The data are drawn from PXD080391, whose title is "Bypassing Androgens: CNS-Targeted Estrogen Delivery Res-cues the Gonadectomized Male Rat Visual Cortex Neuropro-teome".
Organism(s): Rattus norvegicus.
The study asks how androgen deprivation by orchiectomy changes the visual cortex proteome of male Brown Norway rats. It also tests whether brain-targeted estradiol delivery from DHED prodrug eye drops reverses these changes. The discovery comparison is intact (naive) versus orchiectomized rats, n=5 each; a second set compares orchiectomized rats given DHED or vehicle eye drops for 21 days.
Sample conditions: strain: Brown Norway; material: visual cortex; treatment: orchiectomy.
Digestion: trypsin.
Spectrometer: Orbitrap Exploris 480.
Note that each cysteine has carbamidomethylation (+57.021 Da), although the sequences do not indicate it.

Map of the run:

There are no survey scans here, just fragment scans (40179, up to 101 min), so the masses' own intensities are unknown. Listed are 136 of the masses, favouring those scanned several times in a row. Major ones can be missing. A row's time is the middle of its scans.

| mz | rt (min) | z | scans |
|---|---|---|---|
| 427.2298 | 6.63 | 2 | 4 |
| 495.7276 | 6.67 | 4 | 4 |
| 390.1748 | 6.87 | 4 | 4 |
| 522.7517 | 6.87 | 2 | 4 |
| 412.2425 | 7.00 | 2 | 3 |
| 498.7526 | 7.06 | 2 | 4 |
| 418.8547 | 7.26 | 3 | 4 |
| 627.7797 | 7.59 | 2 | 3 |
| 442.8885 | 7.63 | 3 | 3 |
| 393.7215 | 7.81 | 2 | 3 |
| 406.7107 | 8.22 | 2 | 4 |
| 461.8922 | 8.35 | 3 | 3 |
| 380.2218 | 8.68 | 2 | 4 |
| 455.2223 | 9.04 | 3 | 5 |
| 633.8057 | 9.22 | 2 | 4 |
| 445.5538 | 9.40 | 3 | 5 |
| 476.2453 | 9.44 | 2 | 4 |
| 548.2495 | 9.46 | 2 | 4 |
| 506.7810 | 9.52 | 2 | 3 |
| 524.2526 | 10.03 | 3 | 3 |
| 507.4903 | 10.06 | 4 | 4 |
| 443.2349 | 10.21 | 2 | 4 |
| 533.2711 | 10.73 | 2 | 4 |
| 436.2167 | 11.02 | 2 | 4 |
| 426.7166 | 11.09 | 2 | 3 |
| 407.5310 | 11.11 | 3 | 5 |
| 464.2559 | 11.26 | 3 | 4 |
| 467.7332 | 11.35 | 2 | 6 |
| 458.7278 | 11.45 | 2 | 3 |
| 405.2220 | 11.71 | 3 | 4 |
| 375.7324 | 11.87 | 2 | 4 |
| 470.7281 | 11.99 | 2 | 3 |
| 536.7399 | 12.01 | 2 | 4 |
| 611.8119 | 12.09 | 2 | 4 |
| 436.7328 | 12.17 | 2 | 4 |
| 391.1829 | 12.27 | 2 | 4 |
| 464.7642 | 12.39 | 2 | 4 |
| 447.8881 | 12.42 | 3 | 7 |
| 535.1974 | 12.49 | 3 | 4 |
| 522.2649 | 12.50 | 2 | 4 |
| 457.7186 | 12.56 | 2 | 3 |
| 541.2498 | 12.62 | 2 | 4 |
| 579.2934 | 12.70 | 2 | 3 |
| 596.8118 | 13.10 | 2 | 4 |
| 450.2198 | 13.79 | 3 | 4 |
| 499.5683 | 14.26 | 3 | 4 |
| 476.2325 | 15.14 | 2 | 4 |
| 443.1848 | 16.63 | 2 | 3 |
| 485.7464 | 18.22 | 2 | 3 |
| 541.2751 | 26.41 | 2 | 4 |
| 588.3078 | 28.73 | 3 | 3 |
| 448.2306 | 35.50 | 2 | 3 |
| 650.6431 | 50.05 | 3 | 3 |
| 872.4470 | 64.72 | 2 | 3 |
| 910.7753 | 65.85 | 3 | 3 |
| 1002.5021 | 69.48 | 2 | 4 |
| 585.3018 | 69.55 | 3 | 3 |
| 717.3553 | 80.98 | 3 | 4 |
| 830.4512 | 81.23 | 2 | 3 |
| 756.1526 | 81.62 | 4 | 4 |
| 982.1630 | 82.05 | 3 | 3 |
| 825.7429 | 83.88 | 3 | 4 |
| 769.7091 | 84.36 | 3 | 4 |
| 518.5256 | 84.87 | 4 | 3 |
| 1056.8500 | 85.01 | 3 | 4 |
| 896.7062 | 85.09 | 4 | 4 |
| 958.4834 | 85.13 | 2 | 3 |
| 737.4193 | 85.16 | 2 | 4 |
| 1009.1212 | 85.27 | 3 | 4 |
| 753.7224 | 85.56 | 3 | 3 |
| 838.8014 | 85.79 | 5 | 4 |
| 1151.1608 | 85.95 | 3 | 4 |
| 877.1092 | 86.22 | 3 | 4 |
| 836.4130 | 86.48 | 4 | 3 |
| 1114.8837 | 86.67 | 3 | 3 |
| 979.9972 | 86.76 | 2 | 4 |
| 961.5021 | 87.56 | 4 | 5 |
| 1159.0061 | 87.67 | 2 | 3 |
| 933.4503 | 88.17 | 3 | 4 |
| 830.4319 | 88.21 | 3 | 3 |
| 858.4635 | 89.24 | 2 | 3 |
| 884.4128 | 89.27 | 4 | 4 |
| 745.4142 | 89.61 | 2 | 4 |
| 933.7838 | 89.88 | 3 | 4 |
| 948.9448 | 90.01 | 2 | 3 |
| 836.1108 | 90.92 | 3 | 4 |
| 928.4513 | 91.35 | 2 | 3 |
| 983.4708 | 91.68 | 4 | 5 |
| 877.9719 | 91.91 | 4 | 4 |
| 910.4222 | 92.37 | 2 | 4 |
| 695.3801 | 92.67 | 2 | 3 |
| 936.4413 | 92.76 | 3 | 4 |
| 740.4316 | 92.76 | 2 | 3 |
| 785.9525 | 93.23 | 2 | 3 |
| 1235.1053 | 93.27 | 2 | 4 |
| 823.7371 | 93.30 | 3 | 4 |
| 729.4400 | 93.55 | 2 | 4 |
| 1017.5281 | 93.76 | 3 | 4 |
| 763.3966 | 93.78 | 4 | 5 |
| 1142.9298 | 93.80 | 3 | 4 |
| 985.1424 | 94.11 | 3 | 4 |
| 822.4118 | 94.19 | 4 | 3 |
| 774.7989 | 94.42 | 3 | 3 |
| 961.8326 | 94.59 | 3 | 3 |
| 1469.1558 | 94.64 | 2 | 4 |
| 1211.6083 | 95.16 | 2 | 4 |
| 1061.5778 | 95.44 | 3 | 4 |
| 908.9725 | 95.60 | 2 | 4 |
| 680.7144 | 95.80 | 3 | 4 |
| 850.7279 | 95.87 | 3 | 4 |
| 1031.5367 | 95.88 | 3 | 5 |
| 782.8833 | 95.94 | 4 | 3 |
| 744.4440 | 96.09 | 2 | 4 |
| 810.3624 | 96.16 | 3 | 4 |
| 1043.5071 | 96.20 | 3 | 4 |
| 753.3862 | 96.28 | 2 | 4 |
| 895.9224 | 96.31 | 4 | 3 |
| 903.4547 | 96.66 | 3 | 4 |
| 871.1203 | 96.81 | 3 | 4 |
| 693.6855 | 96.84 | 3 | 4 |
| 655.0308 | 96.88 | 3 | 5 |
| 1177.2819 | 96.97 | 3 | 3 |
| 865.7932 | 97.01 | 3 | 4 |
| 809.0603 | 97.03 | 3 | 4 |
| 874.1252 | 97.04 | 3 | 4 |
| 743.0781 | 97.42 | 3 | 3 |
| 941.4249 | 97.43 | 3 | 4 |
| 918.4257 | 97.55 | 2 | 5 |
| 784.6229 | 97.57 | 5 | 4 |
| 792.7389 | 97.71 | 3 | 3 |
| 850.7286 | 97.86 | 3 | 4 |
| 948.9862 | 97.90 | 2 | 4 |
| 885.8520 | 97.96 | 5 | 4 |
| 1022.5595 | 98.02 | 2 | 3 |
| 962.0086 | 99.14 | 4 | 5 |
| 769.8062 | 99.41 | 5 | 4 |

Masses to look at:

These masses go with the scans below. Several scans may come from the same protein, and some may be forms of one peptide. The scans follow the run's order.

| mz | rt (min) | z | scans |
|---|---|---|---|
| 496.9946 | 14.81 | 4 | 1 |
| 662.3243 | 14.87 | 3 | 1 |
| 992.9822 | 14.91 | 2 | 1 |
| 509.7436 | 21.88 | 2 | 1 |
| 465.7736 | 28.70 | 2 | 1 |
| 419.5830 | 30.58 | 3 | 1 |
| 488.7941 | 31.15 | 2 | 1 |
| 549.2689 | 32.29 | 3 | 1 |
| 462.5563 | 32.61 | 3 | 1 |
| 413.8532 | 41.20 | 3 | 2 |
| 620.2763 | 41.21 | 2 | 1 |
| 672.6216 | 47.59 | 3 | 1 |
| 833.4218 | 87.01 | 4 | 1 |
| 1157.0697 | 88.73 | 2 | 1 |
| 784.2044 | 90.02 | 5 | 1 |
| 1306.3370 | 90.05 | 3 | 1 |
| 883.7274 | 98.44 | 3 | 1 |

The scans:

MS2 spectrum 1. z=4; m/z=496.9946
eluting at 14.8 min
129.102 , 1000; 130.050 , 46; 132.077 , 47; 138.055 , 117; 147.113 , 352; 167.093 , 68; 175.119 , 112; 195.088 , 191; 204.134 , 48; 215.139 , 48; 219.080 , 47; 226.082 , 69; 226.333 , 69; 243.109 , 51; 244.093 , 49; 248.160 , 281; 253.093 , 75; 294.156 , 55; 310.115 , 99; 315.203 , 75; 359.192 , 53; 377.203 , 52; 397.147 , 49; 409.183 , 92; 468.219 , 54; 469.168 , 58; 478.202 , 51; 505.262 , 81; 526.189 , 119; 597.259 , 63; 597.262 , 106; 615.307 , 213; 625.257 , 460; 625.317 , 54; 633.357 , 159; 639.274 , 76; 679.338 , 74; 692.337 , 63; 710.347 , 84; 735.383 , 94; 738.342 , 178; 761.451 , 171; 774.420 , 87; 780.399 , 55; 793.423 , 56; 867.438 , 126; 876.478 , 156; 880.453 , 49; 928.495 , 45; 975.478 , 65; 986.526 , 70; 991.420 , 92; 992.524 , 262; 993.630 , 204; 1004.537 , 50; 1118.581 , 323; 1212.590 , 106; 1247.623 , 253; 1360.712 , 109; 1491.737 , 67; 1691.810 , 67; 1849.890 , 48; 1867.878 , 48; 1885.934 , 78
Hits:
1. VGHDSELENQDKKQETK (0.99)
Source protein: Cytoplasmic dynein 1 intermediate chain 1 (Dync1i1, Q63100)
Peak labels:
129.10	a2
147.11	y1
167.09	int(GH-CO)
195.09	int(GH)
226.08	int(EN-H2O)
243.11	int(NQ)
244.09	int(EN)
248.16	y2
253.09	int(HD)
294.16	b3
310.12	int(GHD)
359.19	y3-H2O
377.20	y3
397.15	int(GHDS)
409.18	b4
469.17	int(HDSE)
478.20	b5-H2O
505.26	y4
597.26	a6
615.31	y10-H2O(2+)
625.26	b6
633.36	y5
710.35	a7
738.34	b7
761.45	y6
876.48	y7
986.53	y8-H2O
1004.54	y8
1118.58	y9
1247.62	y10
1360.71	y11
1691.81	y14
1867.88	y16-H2O

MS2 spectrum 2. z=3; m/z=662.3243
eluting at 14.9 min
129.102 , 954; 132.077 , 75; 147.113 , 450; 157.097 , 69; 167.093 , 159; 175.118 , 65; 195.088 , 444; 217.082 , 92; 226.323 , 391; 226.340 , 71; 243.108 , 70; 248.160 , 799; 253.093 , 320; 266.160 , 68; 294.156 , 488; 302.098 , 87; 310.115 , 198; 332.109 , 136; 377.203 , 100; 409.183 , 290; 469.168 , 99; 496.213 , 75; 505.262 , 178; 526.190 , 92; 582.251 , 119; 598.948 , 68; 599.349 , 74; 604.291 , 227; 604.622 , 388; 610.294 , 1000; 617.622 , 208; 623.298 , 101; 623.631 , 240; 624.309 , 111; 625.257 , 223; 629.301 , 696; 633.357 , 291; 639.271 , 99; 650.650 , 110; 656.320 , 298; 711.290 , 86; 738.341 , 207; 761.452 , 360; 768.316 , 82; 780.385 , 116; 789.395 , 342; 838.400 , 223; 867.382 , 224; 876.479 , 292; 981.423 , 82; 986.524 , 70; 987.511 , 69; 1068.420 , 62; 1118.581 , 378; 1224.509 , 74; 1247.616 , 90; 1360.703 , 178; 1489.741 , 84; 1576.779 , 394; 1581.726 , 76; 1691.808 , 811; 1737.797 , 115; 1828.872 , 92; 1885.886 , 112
Same neutral mass as scan 1, at another charge and at about the same time. Shared peaks include scan 1's y4, y5, y6, y7, y9, y10, y11 and y14.
Hits:
1. VGHDSELENQDKKQETK (0.99)
Source protein: Cytoplasmic dynein 1 intermediate chain 1 (Dync1i1, Q63100)
Peak labels:
129.10	a2
147.11	y1
157.10	b2
167.09	int(GH-CO)
195.09	int(GH)
217.08	int(SE)
243.11	int(NQ)
248.16	y2
253.09	int(HD)
266.16	a3
294.16	b3
310.12	int(GHD)
332.11	int(DSE)
377.20	y3
409.18	b4
469.17	int(HDSE)
496.21	b5
505.26	y4
610.29	y15(3+)
624.31	y10(2+)
625.26	b6
629.30	y16(3+)
633.36	y5
656.32	prec-H2O(3+)
738.34	b7
761.45	y6
780.39	y13-NH3(2+)
867.38	b8
876.48	y7
981.42	b9
986.52	y8-H2O
987.51	y8-NH3
1118.58	y9
1224.51	b11
1247.62	y10
1360.70	y11
1489.74	y12
1576.78	y13
1691.81	y14
1737.80	b15
1828.87	y15
1885.89	y16

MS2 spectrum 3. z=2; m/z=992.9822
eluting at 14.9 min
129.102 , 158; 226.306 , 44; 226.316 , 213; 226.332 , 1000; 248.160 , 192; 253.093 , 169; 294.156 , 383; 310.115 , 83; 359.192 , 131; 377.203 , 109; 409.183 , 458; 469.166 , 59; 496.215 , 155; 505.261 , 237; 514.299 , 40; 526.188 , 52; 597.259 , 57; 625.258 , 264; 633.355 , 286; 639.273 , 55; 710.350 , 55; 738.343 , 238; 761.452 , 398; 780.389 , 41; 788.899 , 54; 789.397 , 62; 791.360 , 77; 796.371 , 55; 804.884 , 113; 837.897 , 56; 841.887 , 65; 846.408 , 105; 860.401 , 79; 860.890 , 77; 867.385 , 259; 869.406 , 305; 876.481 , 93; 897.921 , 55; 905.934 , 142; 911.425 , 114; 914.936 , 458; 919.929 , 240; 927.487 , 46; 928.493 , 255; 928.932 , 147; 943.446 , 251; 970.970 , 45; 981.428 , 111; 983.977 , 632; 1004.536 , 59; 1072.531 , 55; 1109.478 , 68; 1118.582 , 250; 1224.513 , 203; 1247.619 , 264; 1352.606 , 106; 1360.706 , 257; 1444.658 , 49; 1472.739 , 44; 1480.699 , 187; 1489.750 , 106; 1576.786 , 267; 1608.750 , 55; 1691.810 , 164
The same neutral mass as scan 1, at another charge and at about the same time. Recurring here: scan 1's y5, y6, y7, y8, y9, y10, y11 and y14.
Hits:
1. VGHDSELENQDKKQETK (0.99)
Source protein: Cytoplasmic dynein 1 intermediate chain 1 (Dync1i1, Q63100)
Peak labels:
129.10	a2
248.16	y2
253.09	int(HD)
294.16	b3
310.12	int(GHD)
359.19	y3-H2O
377.20	y3
409.18	b4
469.17	int(HDSE)
496.22	b5
505.26	y4
514.30	int(KKQE)
597.26	a6
625.26	b6
633.36	y5
710.35	a7
738.34	b7
761.45	y6
788.90	y13(2+)
789.40	y13(2+) 13C
796.37	b14-NH3(2+)
804.88	b14(2+)
837.90	y14-NH3(2+)
846.41	y14(2+)
860.40	b15-H2O(2+)
860.89	b15-NH3(2+)
867.39	b8
869.41	b15(2+)
876.48	y7
905.93	y15-H2O(2+)
914.94	y15(2+)
919.93	b16(2+)
943.45	y16(2+)
981.43	b9
983.98	prec-H2O(2+)
1004.54	y8
1109.48	b10
1118.58	y9
1224.51	b11
1247.62	y10
1352.61	b12
1360.71	y11
1480.70	b13
1489.75	y12
1576.79	y13
1608.75	b14
1691.81	y14

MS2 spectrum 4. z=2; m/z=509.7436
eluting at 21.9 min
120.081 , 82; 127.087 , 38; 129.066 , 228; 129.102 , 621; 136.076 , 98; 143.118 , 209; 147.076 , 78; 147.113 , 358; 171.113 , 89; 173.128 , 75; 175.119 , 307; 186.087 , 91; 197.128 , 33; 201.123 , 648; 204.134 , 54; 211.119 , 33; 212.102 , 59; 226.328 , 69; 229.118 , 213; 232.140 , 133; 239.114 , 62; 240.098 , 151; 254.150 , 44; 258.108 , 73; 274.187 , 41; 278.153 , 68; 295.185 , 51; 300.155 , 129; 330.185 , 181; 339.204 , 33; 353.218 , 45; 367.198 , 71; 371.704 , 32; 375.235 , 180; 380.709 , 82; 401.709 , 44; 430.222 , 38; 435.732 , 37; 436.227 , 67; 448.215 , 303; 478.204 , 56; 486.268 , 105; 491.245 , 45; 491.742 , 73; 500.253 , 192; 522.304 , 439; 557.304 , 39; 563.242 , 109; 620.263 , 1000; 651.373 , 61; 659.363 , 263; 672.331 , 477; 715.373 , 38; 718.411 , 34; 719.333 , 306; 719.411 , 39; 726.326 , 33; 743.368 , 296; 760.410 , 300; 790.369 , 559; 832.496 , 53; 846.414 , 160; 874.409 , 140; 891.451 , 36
Hits:
1. EVAVGDSEGR (0.99)
Source protein: Cytoplasmic dynein 1 intermediate chain 1 (Dync1i1, Q63100)
Peak labels:
175.12	y1
201.12	a2
229.12	b2
232.14	y2
300.16	b3
448.22	y4
563.24	y5
620.26	y6
719.33	y7
790.37	y8

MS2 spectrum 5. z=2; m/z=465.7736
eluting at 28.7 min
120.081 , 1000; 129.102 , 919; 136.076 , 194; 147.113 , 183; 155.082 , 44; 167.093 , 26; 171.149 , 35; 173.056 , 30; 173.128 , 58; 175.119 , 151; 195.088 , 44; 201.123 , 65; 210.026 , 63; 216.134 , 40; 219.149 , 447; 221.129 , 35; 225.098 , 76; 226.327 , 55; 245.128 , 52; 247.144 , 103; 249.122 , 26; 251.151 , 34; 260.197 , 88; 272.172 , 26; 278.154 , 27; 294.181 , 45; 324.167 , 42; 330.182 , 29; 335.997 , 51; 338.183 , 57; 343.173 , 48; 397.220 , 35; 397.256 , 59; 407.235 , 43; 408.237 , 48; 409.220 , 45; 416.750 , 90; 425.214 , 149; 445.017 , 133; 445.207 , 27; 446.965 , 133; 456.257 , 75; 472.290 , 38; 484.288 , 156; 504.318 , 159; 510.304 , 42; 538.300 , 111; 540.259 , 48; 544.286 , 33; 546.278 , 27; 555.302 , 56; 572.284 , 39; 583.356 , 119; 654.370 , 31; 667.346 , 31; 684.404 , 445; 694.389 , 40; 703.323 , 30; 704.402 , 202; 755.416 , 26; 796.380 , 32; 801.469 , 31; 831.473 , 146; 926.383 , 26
Hits:
1. VFTVSHIK (0.99)
Source protein: Synaptic vesicle glycoprotein 2B (Sv2b, Q63564)
Peak labels:
120.08	immonium F
129.10	y1-H2O
147.11	y1
173.13	int(TV-CO)
201.12	int(TV)
219.15	a2
221.13	int(FT-CO)
225.10	int(SH)
247.14	b2
249.12	int(FT)
251.15	int(HI)
260.20	y2
324.17	int(VSH)
330.18	b3-H2O
338.18	int(SHI)
397.26	y3
407.24	y7-H2O(2+)
425.21	int(TVSH)
484.29	y4
583.36	y5
684.40	y6
831.47	y7

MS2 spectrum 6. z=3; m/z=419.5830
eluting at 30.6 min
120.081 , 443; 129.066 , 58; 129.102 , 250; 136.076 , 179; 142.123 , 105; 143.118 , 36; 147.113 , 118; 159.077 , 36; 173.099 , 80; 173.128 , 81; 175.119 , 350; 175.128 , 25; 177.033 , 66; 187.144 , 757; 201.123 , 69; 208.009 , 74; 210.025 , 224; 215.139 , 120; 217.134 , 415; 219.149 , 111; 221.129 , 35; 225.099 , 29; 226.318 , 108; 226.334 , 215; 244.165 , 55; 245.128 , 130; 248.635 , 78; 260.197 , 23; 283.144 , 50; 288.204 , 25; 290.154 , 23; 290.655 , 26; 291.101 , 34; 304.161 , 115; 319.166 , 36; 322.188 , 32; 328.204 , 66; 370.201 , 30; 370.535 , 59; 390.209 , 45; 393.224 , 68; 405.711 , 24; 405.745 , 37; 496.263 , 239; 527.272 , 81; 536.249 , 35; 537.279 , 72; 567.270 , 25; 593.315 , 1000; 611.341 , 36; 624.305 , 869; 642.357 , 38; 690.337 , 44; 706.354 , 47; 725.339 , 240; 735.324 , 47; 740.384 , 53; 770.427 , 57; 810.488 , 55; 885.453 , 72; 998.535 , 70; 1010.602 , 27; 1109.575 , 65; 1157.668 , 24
Relative to scan 5, this peptide measures about 326.19 Da heavier. The peaks in common include scan 5's y1. Shifted by that mass: scan 5's y4 to 810.49 (y7 here), y6 to 1010.60 (y9 here), y7 to 1157.67 (y10 here).
Hits:
1. VFTVSHIKTPK (0.90)
Source protein: Synaptic vesicle glycoprotein 2B (Sv2b, Q63564)
Peak labels:
120.08	immonium F
129.10	y1-H2O
147.11	y1
219.15	a2
244.17	y2
405.75	y7(2+)
810.49	y7
1010.60	y9
1157.67	y10

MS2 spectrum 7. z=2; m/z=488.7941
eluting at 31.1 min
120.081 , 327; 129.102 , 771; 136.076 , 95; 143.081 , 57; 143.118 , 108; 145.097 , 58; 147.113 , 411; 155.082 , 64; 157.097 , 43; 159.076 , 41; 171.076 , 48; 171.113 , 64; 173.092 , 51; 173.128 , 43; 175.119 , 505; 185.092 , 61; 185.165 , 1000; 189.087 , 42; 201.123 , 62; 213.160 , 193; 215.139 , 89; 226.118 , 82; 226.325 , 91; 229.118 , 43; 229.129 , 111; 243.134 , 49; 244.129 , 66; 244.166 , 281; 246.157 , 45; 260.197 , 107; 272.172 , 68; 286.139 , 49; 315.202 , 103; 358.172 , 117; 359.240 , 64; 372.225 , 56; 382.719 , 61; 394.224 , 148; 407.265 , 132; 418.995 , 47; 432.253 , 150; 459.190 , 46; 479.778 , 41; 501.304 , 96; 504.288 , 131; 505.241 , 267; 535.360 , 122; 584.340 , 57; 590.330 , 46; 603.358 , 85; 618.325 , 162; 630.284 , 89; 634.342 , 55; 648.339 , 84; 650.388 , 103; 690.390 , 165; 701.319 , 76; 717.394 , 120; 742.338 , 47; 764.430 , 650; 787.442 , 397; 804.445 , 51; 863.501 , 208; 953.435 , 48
Hits:
1. LVNDKFIK (0.99)
Source protein: Synaptic vesicle glycoprotein 2B (Sv2b, Q63564)
Peak labels:
120.08	immonium F
129.10	y1-H2O
147.11	y1
185.17	a2
213.16	b2
260.20	y2
358.17	int(NDK)
382.72	y6(2+)
407.27	y3
432.25	y7(2+)
505.24	int(NDKF)
535.36	y4
650.39	y5
717.39	b6
764.43	y6
863.50	y7

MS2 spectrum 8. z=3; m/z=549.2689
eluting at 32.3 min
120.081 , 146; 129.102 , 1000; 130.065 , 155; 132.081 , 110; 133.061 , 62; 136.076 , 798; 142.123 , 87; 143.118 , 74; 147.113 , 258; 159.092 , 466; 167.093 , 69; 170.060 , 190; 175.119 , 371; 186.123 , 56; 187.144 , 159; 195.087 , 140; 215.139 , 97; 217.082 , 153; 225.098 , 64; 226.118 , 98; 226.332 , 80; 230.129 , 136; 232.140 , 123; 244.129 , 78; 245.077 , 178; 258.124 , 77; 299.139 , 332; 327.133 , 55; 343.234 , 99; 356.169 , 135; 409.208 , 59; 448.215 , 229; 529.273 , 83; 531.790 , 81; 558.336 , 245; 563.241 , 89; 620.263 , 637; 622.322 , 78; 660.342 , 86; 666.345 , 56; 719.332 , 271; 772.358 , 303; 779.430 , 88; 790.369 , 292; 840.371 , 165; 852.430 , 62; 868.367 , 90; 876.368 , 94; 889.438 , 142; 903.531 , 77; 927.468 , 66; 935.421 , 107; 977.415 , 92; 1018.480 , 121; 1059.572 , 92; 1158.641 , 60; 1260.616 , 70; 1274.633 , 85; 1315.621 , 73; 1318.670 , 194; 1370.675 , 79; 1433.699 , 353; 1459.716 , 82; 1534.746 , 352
Relative to scan 4, this peptide measures about 627.31 Da heavier. Shared peaks include scan 4's y1, y2, y4, y5, y6, y7 and y8. Shifted by that mass: scan 4's b3 to 927.47 (b9 here).
Hits:
1. WAQGGKEVAVGDSEGR (0.99)
Source protein: Cytoplasmic dynein 1 intermediate chain 1 (Dync1i1, Q63100)
Peak labels:
159.09	immonium W
175.12	y1
230.13	a2
232.14	y2
258.12	b2
448.22	y4
563.24	y5
620.26	y6
719.33	y7
772.36	y8-H2O
790.37	y8
889.44	y9
927.47	b9
1018.48	y10
1260.62	y13
1370.68	y14-H2O
1459.72	y15

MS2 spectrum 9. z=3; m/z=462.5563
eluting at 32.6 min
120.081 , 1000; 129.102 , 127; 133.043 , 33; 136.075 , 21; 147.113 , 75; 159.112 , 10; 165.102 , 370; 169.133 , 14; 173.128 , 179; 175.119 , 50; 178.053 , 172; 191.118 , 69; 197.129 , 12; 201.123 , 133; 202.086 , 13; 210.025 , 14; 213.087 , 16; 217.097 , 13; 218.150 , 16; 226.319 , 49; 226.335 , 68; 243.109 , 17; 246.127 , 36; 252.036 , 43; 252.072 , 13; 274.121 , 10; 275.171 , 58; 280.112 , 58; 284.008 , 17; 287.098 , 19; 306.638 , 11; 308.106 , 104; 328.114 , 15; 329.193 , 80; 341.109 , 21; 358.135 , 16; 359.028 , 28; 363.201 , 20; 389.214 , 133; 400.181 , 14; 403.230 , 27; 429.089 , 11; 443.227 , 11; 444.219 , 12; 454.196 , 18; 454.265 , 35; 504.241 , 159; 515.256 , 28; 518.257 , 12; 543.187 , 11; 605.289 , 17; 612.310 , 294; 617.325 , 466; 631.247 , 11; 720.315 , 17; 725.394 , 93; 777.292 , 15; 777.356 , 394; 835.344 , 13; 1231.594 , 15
Hits:
1. KEPVPDDSDLDR (0.90)
Source protein: Cytoplasmic dynein 1 intermediate chain 1 (Dync1i1, Q63100)
Peak labels:
175.12	y1
403.23	y3
454.27	b4
518.26	y4
605.29	y5
720.32	y6
835.34	y7
Probably co-isolated: FCLDNGAK (2+, m/z 462.72): y1 147.11, y2 218.15, y3 275.17, b2 308.11, y4 389.21, y5 504.24, y6 617.33, y7 777.36

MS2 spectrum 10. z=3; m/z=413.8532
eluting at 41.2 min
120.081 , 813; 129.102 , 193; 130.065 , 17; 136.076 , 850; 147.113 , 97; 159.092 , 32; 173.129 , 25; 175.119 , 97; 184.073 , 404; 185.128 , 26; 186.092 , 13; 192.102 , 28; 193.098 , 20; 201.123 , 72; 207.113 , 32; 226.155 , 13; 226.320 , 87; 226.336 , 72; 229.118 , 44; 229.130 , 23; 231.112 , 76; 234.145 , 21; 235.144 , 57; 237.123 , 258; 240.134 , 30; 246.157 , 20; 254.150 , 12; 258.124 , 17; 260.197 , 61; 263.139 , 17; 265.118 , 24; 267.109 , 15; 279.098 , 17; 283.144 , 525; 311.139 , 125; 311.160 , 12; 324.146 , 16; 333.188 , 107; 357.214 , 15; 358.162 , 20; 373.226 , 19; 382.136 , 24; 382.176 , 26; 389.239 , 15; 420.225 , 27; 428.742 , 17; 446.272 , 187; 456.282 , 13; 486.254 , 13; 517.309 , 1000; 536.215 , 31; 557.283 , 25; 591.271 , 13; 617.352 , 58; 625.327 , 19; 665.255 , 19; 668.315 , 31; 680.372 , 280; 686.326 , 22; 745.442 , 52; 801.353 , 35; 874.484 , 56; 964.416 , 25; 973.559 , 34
Hits:
1. QFYDEHWSK (0.99)
Source protein: Cytoplasmic dynein 1 intermediate chain 1 (Dync1i1, Q63100)
Peak labels:
120.08	immonium F
129.10	y1-H2O
136.08	immonium Y
147.11	y1
159.09	immonium W
234.15	y2
258.12	b2-H2O
382.14	int(DEH)
420.23	y3
536.22	b4-H2O
557.28	y4
665.26	b5-H2O
668.32	y5-H2O
686.33	y5
801.35	y6
964.42	y7
Probably co-isolated: FYALSAR (2+, m/z 414.22): y1 175.12, y2 246.16, b2 311.14, y3 333.19, b3 382.18, y4 446.27, y5 517.31, y6 680.37

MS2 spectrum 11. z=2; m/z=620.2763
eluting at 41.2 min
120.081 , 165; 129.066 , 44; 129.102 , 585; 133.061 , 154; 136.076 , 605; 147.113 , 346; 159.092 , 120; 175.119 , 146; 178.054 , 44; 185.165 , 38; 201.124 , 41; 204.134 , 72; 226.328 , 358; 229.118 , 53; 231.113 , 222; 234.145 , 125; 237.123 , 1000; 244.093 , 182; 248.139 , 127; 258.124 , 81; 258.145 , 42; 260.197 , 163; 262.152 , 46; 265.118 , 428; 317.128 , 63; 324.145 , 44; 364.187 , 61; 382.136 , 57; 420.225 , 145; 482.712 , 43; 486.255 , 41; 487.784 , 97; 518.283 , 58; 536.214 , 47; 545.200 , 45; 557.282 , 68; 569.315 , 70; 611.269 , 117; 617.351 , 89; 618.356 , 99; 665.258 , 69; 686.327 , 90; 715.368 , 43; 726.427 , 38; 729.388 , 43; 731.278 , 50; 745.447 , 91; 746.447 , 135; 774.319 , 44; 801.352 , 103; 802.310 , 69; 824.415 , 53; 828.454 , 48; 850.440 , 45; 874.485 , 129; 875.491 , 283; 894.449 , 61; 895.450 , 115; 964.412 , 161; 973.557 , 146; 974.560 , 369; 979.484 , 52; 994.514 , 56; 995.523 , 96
The same neutral mass as scan 10, in a different charge state and at about the same time. Shared peaks include scan 10's y1, y2, y3, y4, y5, y6 and y7.
Hits:
1. QFYDEHWSK (0.99)
Source protein: Cytoplasmic dynein 1 intermediate chain 1 (Dync1i1, Q63100)
Peak labels:
120.08	immonium F
129.10	y1-H2O
136.08	immonium Y
147.11	y1
159.09	immonium W
234.15	y2
248.14	a2
258.12	b2-H2O
382.14	int(DEH)
420.23	y3
482.71	y7(2+)
536.21	b4-H2O
545.20	int(YDEH)
557.28	y4
611.27	prec-H2O(2+)
665.26	b5-H2O
686.33	y5
801.35	y6
802.31	b6-H2O
964.41	y7
Probably co-isolated: TYVEKVEELK (2+, m/z 619.34): y2 260.20, b2 265.12, b3 364.19, y4 518.28, y5 617.35, y6 745.45, y7 874.49, y8 973.56

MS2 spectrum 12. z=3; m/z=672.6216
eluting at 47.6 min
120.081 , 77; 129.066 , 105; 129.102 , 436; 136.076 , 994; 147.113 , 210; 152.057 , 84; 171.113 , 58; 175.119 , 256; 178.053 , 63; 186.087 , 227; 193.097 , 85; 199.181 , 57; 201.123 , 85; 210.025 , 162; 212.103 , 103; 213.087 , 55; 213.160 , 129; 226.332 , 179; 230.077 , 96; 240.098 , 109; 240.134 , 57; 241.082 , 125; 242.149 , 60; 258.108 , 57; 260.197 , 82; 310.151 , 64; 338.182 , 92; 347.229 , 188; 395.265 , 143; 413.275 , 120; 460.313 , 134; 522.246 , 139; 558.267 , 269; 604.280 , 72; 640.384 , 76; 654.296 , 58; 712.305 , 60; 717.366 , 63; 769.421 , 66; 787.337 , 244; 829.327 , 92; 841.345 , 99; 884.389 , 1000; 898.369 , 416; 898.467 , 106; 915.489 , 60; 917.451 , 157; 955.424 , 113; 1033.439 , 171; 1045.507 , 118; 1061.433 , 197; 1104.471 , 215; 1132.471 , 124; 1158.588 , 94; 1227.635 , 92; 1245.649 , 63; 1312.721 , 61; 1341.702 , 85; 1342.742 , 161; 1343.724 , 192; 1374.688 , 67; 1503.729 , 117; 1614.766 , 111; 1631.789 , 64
Hits:
1. YRDNYEGYAPNDGYYR (0.99)
Source protein: Synaptic vesicle glycoprotein 2B (Sv2b, Q63564)
Peak labels:
136.08	immonium Y
175.12	y1
338.18	y2
558.27	y4
712.31	b5
787.34	y6
841.35	b6
884.39	y7
898.37	b7
955.42	y8
1033.44	a8
1061.43	b8
1104.47	a9
1132.47	b9

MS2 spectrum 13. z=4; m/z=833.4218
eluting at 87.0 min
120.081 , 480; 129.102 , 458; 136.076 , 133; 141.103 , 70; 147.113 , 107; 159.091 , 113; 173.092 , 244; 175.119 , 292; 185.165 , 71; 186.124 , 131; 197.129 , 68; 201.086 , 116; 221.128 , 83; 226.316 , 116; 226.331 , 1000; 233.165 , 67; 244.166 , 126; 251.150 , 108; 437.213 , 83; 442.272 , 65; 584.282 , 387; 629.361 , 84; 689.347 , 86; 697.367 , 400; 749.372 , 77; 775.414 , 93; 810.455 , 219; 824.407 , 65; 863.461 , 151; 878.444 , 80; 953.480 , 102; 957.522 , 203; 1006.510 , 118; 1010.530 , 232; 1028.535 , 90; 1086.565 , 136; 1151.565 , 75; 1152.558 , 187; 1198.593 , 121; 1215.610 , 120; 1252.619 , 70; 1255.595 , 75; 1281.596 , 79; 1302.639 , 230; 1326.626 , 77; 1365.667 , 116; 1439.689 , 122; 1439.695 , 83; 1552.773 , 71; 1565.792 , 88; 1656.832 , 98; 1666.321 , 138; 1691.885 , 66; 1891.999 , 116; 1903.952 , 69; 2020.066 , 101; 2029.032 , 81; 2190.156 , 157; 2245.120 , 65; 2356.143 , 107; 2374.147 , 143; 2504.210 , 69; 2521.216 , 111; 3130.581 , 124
Hits:
1. EAPPRELTEEEKQQILHSEEFLIFFDR (0.99)
Source protein: Cytoplasmic dynein 1 intermediate chain 1 (Dync1i1, Q63100)
Peak labels:
120.08	immonium F
173.09	a2
175.12	y1
201.09	b2
251.15	int(LH)
437.21	y3
584.28	y4
697.37	y5
775.41	b7-H2O
810.46	y6
824.41	b14-H2O(2+)
957.52	y7
1006.51	b17-NH3(2+)
1086.57	y8
1152.56	b10
1198.59	y9-NH3
1215.61	y9
1252.62	b21-NH3(2+)
1281.60	b11
1302.64	y10
1365.67	b23-NH3(2+)
1439.70	y11
1552.77	y12
1565.79	y25(2+)
1892.00	b16
1903.95	y15-H2O
2029.03	b17
2245.12	b19
2356.14	b20-H2O
2374.15	b20
2504.21	b21-NH3
2521.22	b21
3130.58	y25
Probably co-isolated: ARLEALKTPGTWSHITEQIGMFSFTGLNPK (4+, m/z 833.44): y1 147.11, y2 244.17, y6 629.36, y8 863.46, y9 1010.53, b18 2020.07, b20 2190.16

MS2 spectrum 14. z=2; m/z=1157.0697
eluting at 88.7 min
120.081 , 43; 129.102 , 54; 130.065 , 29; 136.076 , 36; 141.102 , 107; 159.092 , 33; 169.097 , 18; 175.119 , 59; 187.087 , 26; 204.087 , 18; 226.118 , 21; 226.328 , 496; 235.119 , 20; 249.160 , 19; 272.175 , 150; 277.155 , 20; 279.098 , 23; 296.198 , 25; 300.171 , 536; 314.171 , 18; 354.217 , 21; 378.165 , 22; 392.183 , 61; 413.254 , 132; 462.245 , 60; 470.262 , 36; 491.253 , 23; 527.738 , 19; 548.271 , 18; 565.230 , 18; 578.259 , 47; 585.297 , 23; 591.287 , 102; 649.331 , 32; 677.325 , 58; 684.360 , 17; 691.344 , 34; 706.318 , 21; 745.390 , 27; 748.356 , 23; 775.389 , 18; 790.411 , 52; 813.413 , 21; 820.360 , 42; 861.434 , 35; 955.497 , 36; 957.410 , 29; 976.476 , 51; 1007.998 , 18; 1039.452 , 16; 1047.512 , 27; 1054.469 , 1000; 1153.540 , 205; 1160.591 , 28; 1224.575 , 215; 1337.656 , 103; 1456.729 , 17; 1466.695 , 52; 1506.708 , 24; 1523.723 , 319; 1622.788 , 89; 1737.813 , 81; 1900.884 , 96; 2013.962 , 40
Hits:
1. IWIYDVGELAVPHNDEWTR (0.99)
Source protein: Cytoplasmic dynein 1 intermediate chain 1 (Dync1i1, Q63100)
Peak labels:
136.08	immonium Y
159.09	immonium W
175.12	y1
235.12	int(PH)
249.16	int(IY-CO)
272.18	a2
277.16	int(IY)
279.10	int(YD)
300.17	b2
314.17	int(ELA)
378.17	int(YDV)
392.18	int(IYD)
413.25	b3
462.25	y3
491.25	int(IYDV)
578.26	int(WIYD)
591.29	y4
691.34	b5
706.32	y5
790.41	b6
820.36	y6
957.41	y7
976.48	b8
1054.47	y8
1153.54	y9
1160.59	b10
1224.58	y10
1337.66	y11
1466.70	y12
1506.71	y13-NH3
1523.72	y13
1622.79	y14
1737.81	y15
1900.88	y16
2013.96	y17

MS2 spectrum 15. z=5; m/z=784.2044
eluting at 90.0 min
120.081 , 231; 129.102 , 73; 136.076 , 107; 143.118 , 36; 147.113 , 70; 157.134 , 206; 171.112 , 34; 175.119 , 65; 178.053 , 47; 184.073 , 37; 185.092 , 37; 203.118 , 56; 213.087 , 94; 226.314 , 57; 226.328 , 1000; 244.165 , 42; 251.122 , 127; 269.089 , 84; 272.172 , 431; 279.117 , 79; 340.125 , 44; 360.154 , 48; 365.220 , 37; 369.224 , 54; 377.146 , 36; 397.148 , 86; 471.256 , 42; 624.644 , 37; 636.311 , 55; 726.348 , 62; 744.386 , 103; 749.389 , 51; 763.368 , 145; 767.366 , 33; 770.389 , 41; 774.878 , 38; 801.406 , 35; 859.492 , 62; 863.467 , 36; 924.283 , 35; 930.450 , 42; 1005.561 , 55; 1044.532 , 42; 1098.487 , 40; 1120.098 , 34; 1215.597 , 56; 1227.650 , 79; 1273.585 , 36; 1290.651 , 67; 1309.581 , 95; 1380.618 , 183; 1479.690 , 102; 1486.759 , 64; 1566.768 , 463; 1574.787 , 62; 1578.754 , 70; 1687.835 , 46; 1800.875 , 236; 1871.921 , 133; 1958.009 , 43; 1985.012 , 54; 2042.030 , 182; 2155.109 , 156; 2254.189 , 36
Hits:
1. ALPDFTGVQTHDPNAVVIGLAPEHFHYQLLNEAFR (0.90)
Source protein: Haloacid dehalogenase-like hydrolase domain-containing protein 2 (Hdhd2, Q6AYR6)
Peak labels:
120.08	immonium F
136.08	immonium Y
157.13	a2
175.12	y1
360.15	int(PDF)
624.64	y15(3+)
636.31	y5
749.39	y6
801.41	b8
1290.65	y10
1574.79	y12
1800.88	y14
1871.92	y15
1985.01	y16
2042.03	y17
2155.11	y18
2254.19	y19

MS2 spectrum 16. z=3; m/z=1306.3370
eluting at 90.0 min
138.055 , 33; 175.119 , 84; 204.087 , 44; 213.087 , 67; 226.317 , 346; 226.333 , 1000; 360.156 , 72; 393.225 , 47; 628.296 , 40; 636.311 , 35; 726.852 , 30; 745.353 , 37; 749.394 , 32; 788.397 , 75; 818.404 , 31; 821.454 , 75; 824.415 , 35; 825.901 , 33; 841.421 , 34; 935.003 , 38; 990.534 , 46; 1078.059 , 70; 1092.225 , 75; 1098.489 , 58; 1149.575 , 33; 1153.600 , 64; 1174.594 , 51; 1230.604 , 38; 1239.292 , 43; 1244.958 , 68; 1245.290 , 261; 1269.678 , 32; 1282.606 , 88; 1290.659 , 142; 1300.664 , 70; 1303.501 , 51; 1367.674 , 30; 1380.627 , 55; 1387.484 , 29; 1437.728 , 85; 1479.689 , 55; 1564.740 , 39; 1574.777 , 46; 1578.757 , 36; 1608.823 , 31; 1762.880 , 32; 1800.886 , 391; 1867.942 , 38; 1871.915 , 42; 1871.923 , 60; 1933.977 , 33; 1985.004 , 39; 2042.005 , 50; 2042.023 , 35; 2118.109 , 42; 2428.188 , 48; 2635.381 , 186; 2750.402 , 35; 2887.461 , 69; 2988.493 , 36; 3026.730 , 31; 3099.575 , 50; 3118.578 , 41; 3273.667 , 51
Same neutral mass as scan 15, in a different charge state and at about the same time. Shared peaks include that scan's y5, y6, y10, y12, y14, y15, y16 and y17.
Hits:
1. ALPDFTGVQTHDPNAVVIGLAPEHFHYQLLNEAFR (0.90)
Source protein: Haloacid dehalogenase-like hydrolase domain-containing protein 2 (Hdhd2, Q6AYR6)
Peak labels:
175.12	y1
360.16	int(PDF)
393.23	y3
636.31	y5
749.39	y6
990.53	y8
1078.06	y18(2+)
1149.58	b11-H2O
1153.60	y9
1244.96	y33(3+)
1245.29	y33(3+) 13C
1269.68	y22(2+)
1282.61	b12
1290.66	y10
1300.66	prec-NH3(3+)
1437.73	y11
1564.74	b15
1574.78	y12
1762.88	b17
1800.89	y14
1871.92	y15
1871.92	b34(2+)
1985.00	y16
2042.02	y17
2635.38	y23
2750.40	y24
2887.46	y25
2988.49	y26

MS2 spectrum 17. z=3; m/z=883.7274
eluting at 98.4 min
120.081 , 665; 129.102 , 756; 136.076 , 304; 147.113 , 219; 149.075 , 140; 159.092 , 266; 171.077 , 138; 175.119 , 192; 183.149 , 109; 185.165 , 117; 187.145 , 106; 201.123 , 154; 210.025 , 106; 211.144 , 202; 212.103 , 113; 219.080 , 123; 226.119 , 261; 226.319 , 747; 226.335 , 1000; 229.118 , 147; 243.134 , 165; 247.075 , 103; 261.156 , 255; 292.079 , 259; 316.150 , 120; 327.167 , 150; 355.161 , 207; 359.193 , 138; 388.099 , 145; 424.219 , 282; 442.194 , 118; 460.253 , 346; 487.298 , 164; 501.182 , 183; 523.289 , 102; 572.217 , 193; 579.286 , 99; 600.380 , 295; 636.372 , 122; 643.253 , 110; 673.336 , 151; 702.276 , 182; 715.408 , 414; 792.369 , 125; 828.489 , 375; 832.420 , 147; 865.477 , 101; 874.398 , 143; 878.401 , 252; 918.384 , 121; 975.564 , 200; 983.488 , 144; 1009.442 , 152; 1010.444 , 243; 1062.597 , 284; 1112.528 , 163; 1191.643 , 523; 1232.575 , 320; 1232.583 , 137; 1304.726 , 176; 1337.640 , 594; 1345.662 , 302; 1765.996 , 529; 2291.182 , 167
Hits:
1. MCSWSLDMLSTPQESMELVYNK (0.90)
Source protein: Cytoplasmic dynein 1 intermediate chain 1 (Dync1i1, Q63100)
Peak labels:
129.10	y1-H2O
136.08	immonium Y
147.11	y1
159.09	immonium W
261.16	y2
292.08	b2
424.22	y3
523.29	y4
636.37	y5
983.49	y8
1112.53	y9
1337.64	y11
Probably co-isolated: KTEPATGFIDGDLIESFLDISRPK (3+, m/z 883.80): b3 359.19, y4 487.30, y5 600.38, y6 715.41, y7 828.49, b8 832.42, y8 975.56, y9 1062.60, y10 1191.64, b12 1232.58, y11 1304.73, b13 1345.66, y21 2291.18

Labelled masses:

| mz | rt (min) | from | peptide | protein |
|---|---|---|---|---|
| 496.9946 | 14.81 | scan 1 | VGHDSELENQDKKQETK | Dync1i1 |
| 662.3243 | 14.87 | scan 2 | VGHDSELENQDKKQETK | Dync1i1 |
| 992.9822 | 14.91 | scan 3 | VGHDSELENQDKKQETK | Dync1i1 |
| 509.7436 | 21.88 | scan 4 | EVAVGDSEGR | Dync1i1 |
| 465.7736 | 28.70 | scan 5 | VFTVSHIK | Sv2b |
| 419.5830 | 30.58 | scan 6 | VFTVSHIKTPK | Sv2b |
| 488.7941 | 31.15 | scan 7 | LVNDKFIK | Sv2b |
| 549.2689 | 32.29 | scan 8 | WAQGGKEVAVGDSEGR | Dync1i1 |
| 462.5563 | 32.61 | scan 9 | KEPVPDDSDLDR | Dync1i1 |
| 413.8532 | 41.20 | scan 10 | QFYDEHWSK | Dync1i1 |
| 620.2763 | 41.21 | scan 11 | QFYDEHWSK | Dync1i1 |
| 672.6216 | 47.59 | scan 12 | YRDNYEGYAPNDGYYR | Sv2b |
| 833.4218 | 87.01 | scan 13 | EAPPRELTEEEKQQILHSEEFLIFFDR | Dync1i1 |
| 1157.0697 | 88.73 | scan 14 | IWIYDVGELAVPHNDEWTR | Dync1i1 |
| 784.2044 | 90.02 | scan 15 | ALPDFTGVQTHDPNAVVIGLAPEHFHYQLLNEAFR | Hdhd2 |
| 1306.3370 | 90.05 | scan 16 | ALPDFTGVQTHDPNAVVIGLAPEHFHYQLLNEAFR | Hdhd2 |
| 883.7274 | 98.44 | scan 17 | MCSWSLDMLSTPQESMELVYNK | Dync1i1 |

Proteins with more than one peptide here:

- Scans 1, 2, 3, 4, 8, 9, 10, 11, 13, 14 and 17: 8 peptides of Cytoplasmic dynein 1 intermediate chain 1 (Dync1i1, Q63100). These scans cover residues 43-54, 191-234, 276-284, 413-434 and 584-618 of its 643 residues.
- Scans 5, 6, 7 and 12: 4 peptides of Synaptic vesicle glycoprotein 2B (Sv2b, Q63564). These scans cover residues 6-21, 334-344 and 454-461 of its 683 residues.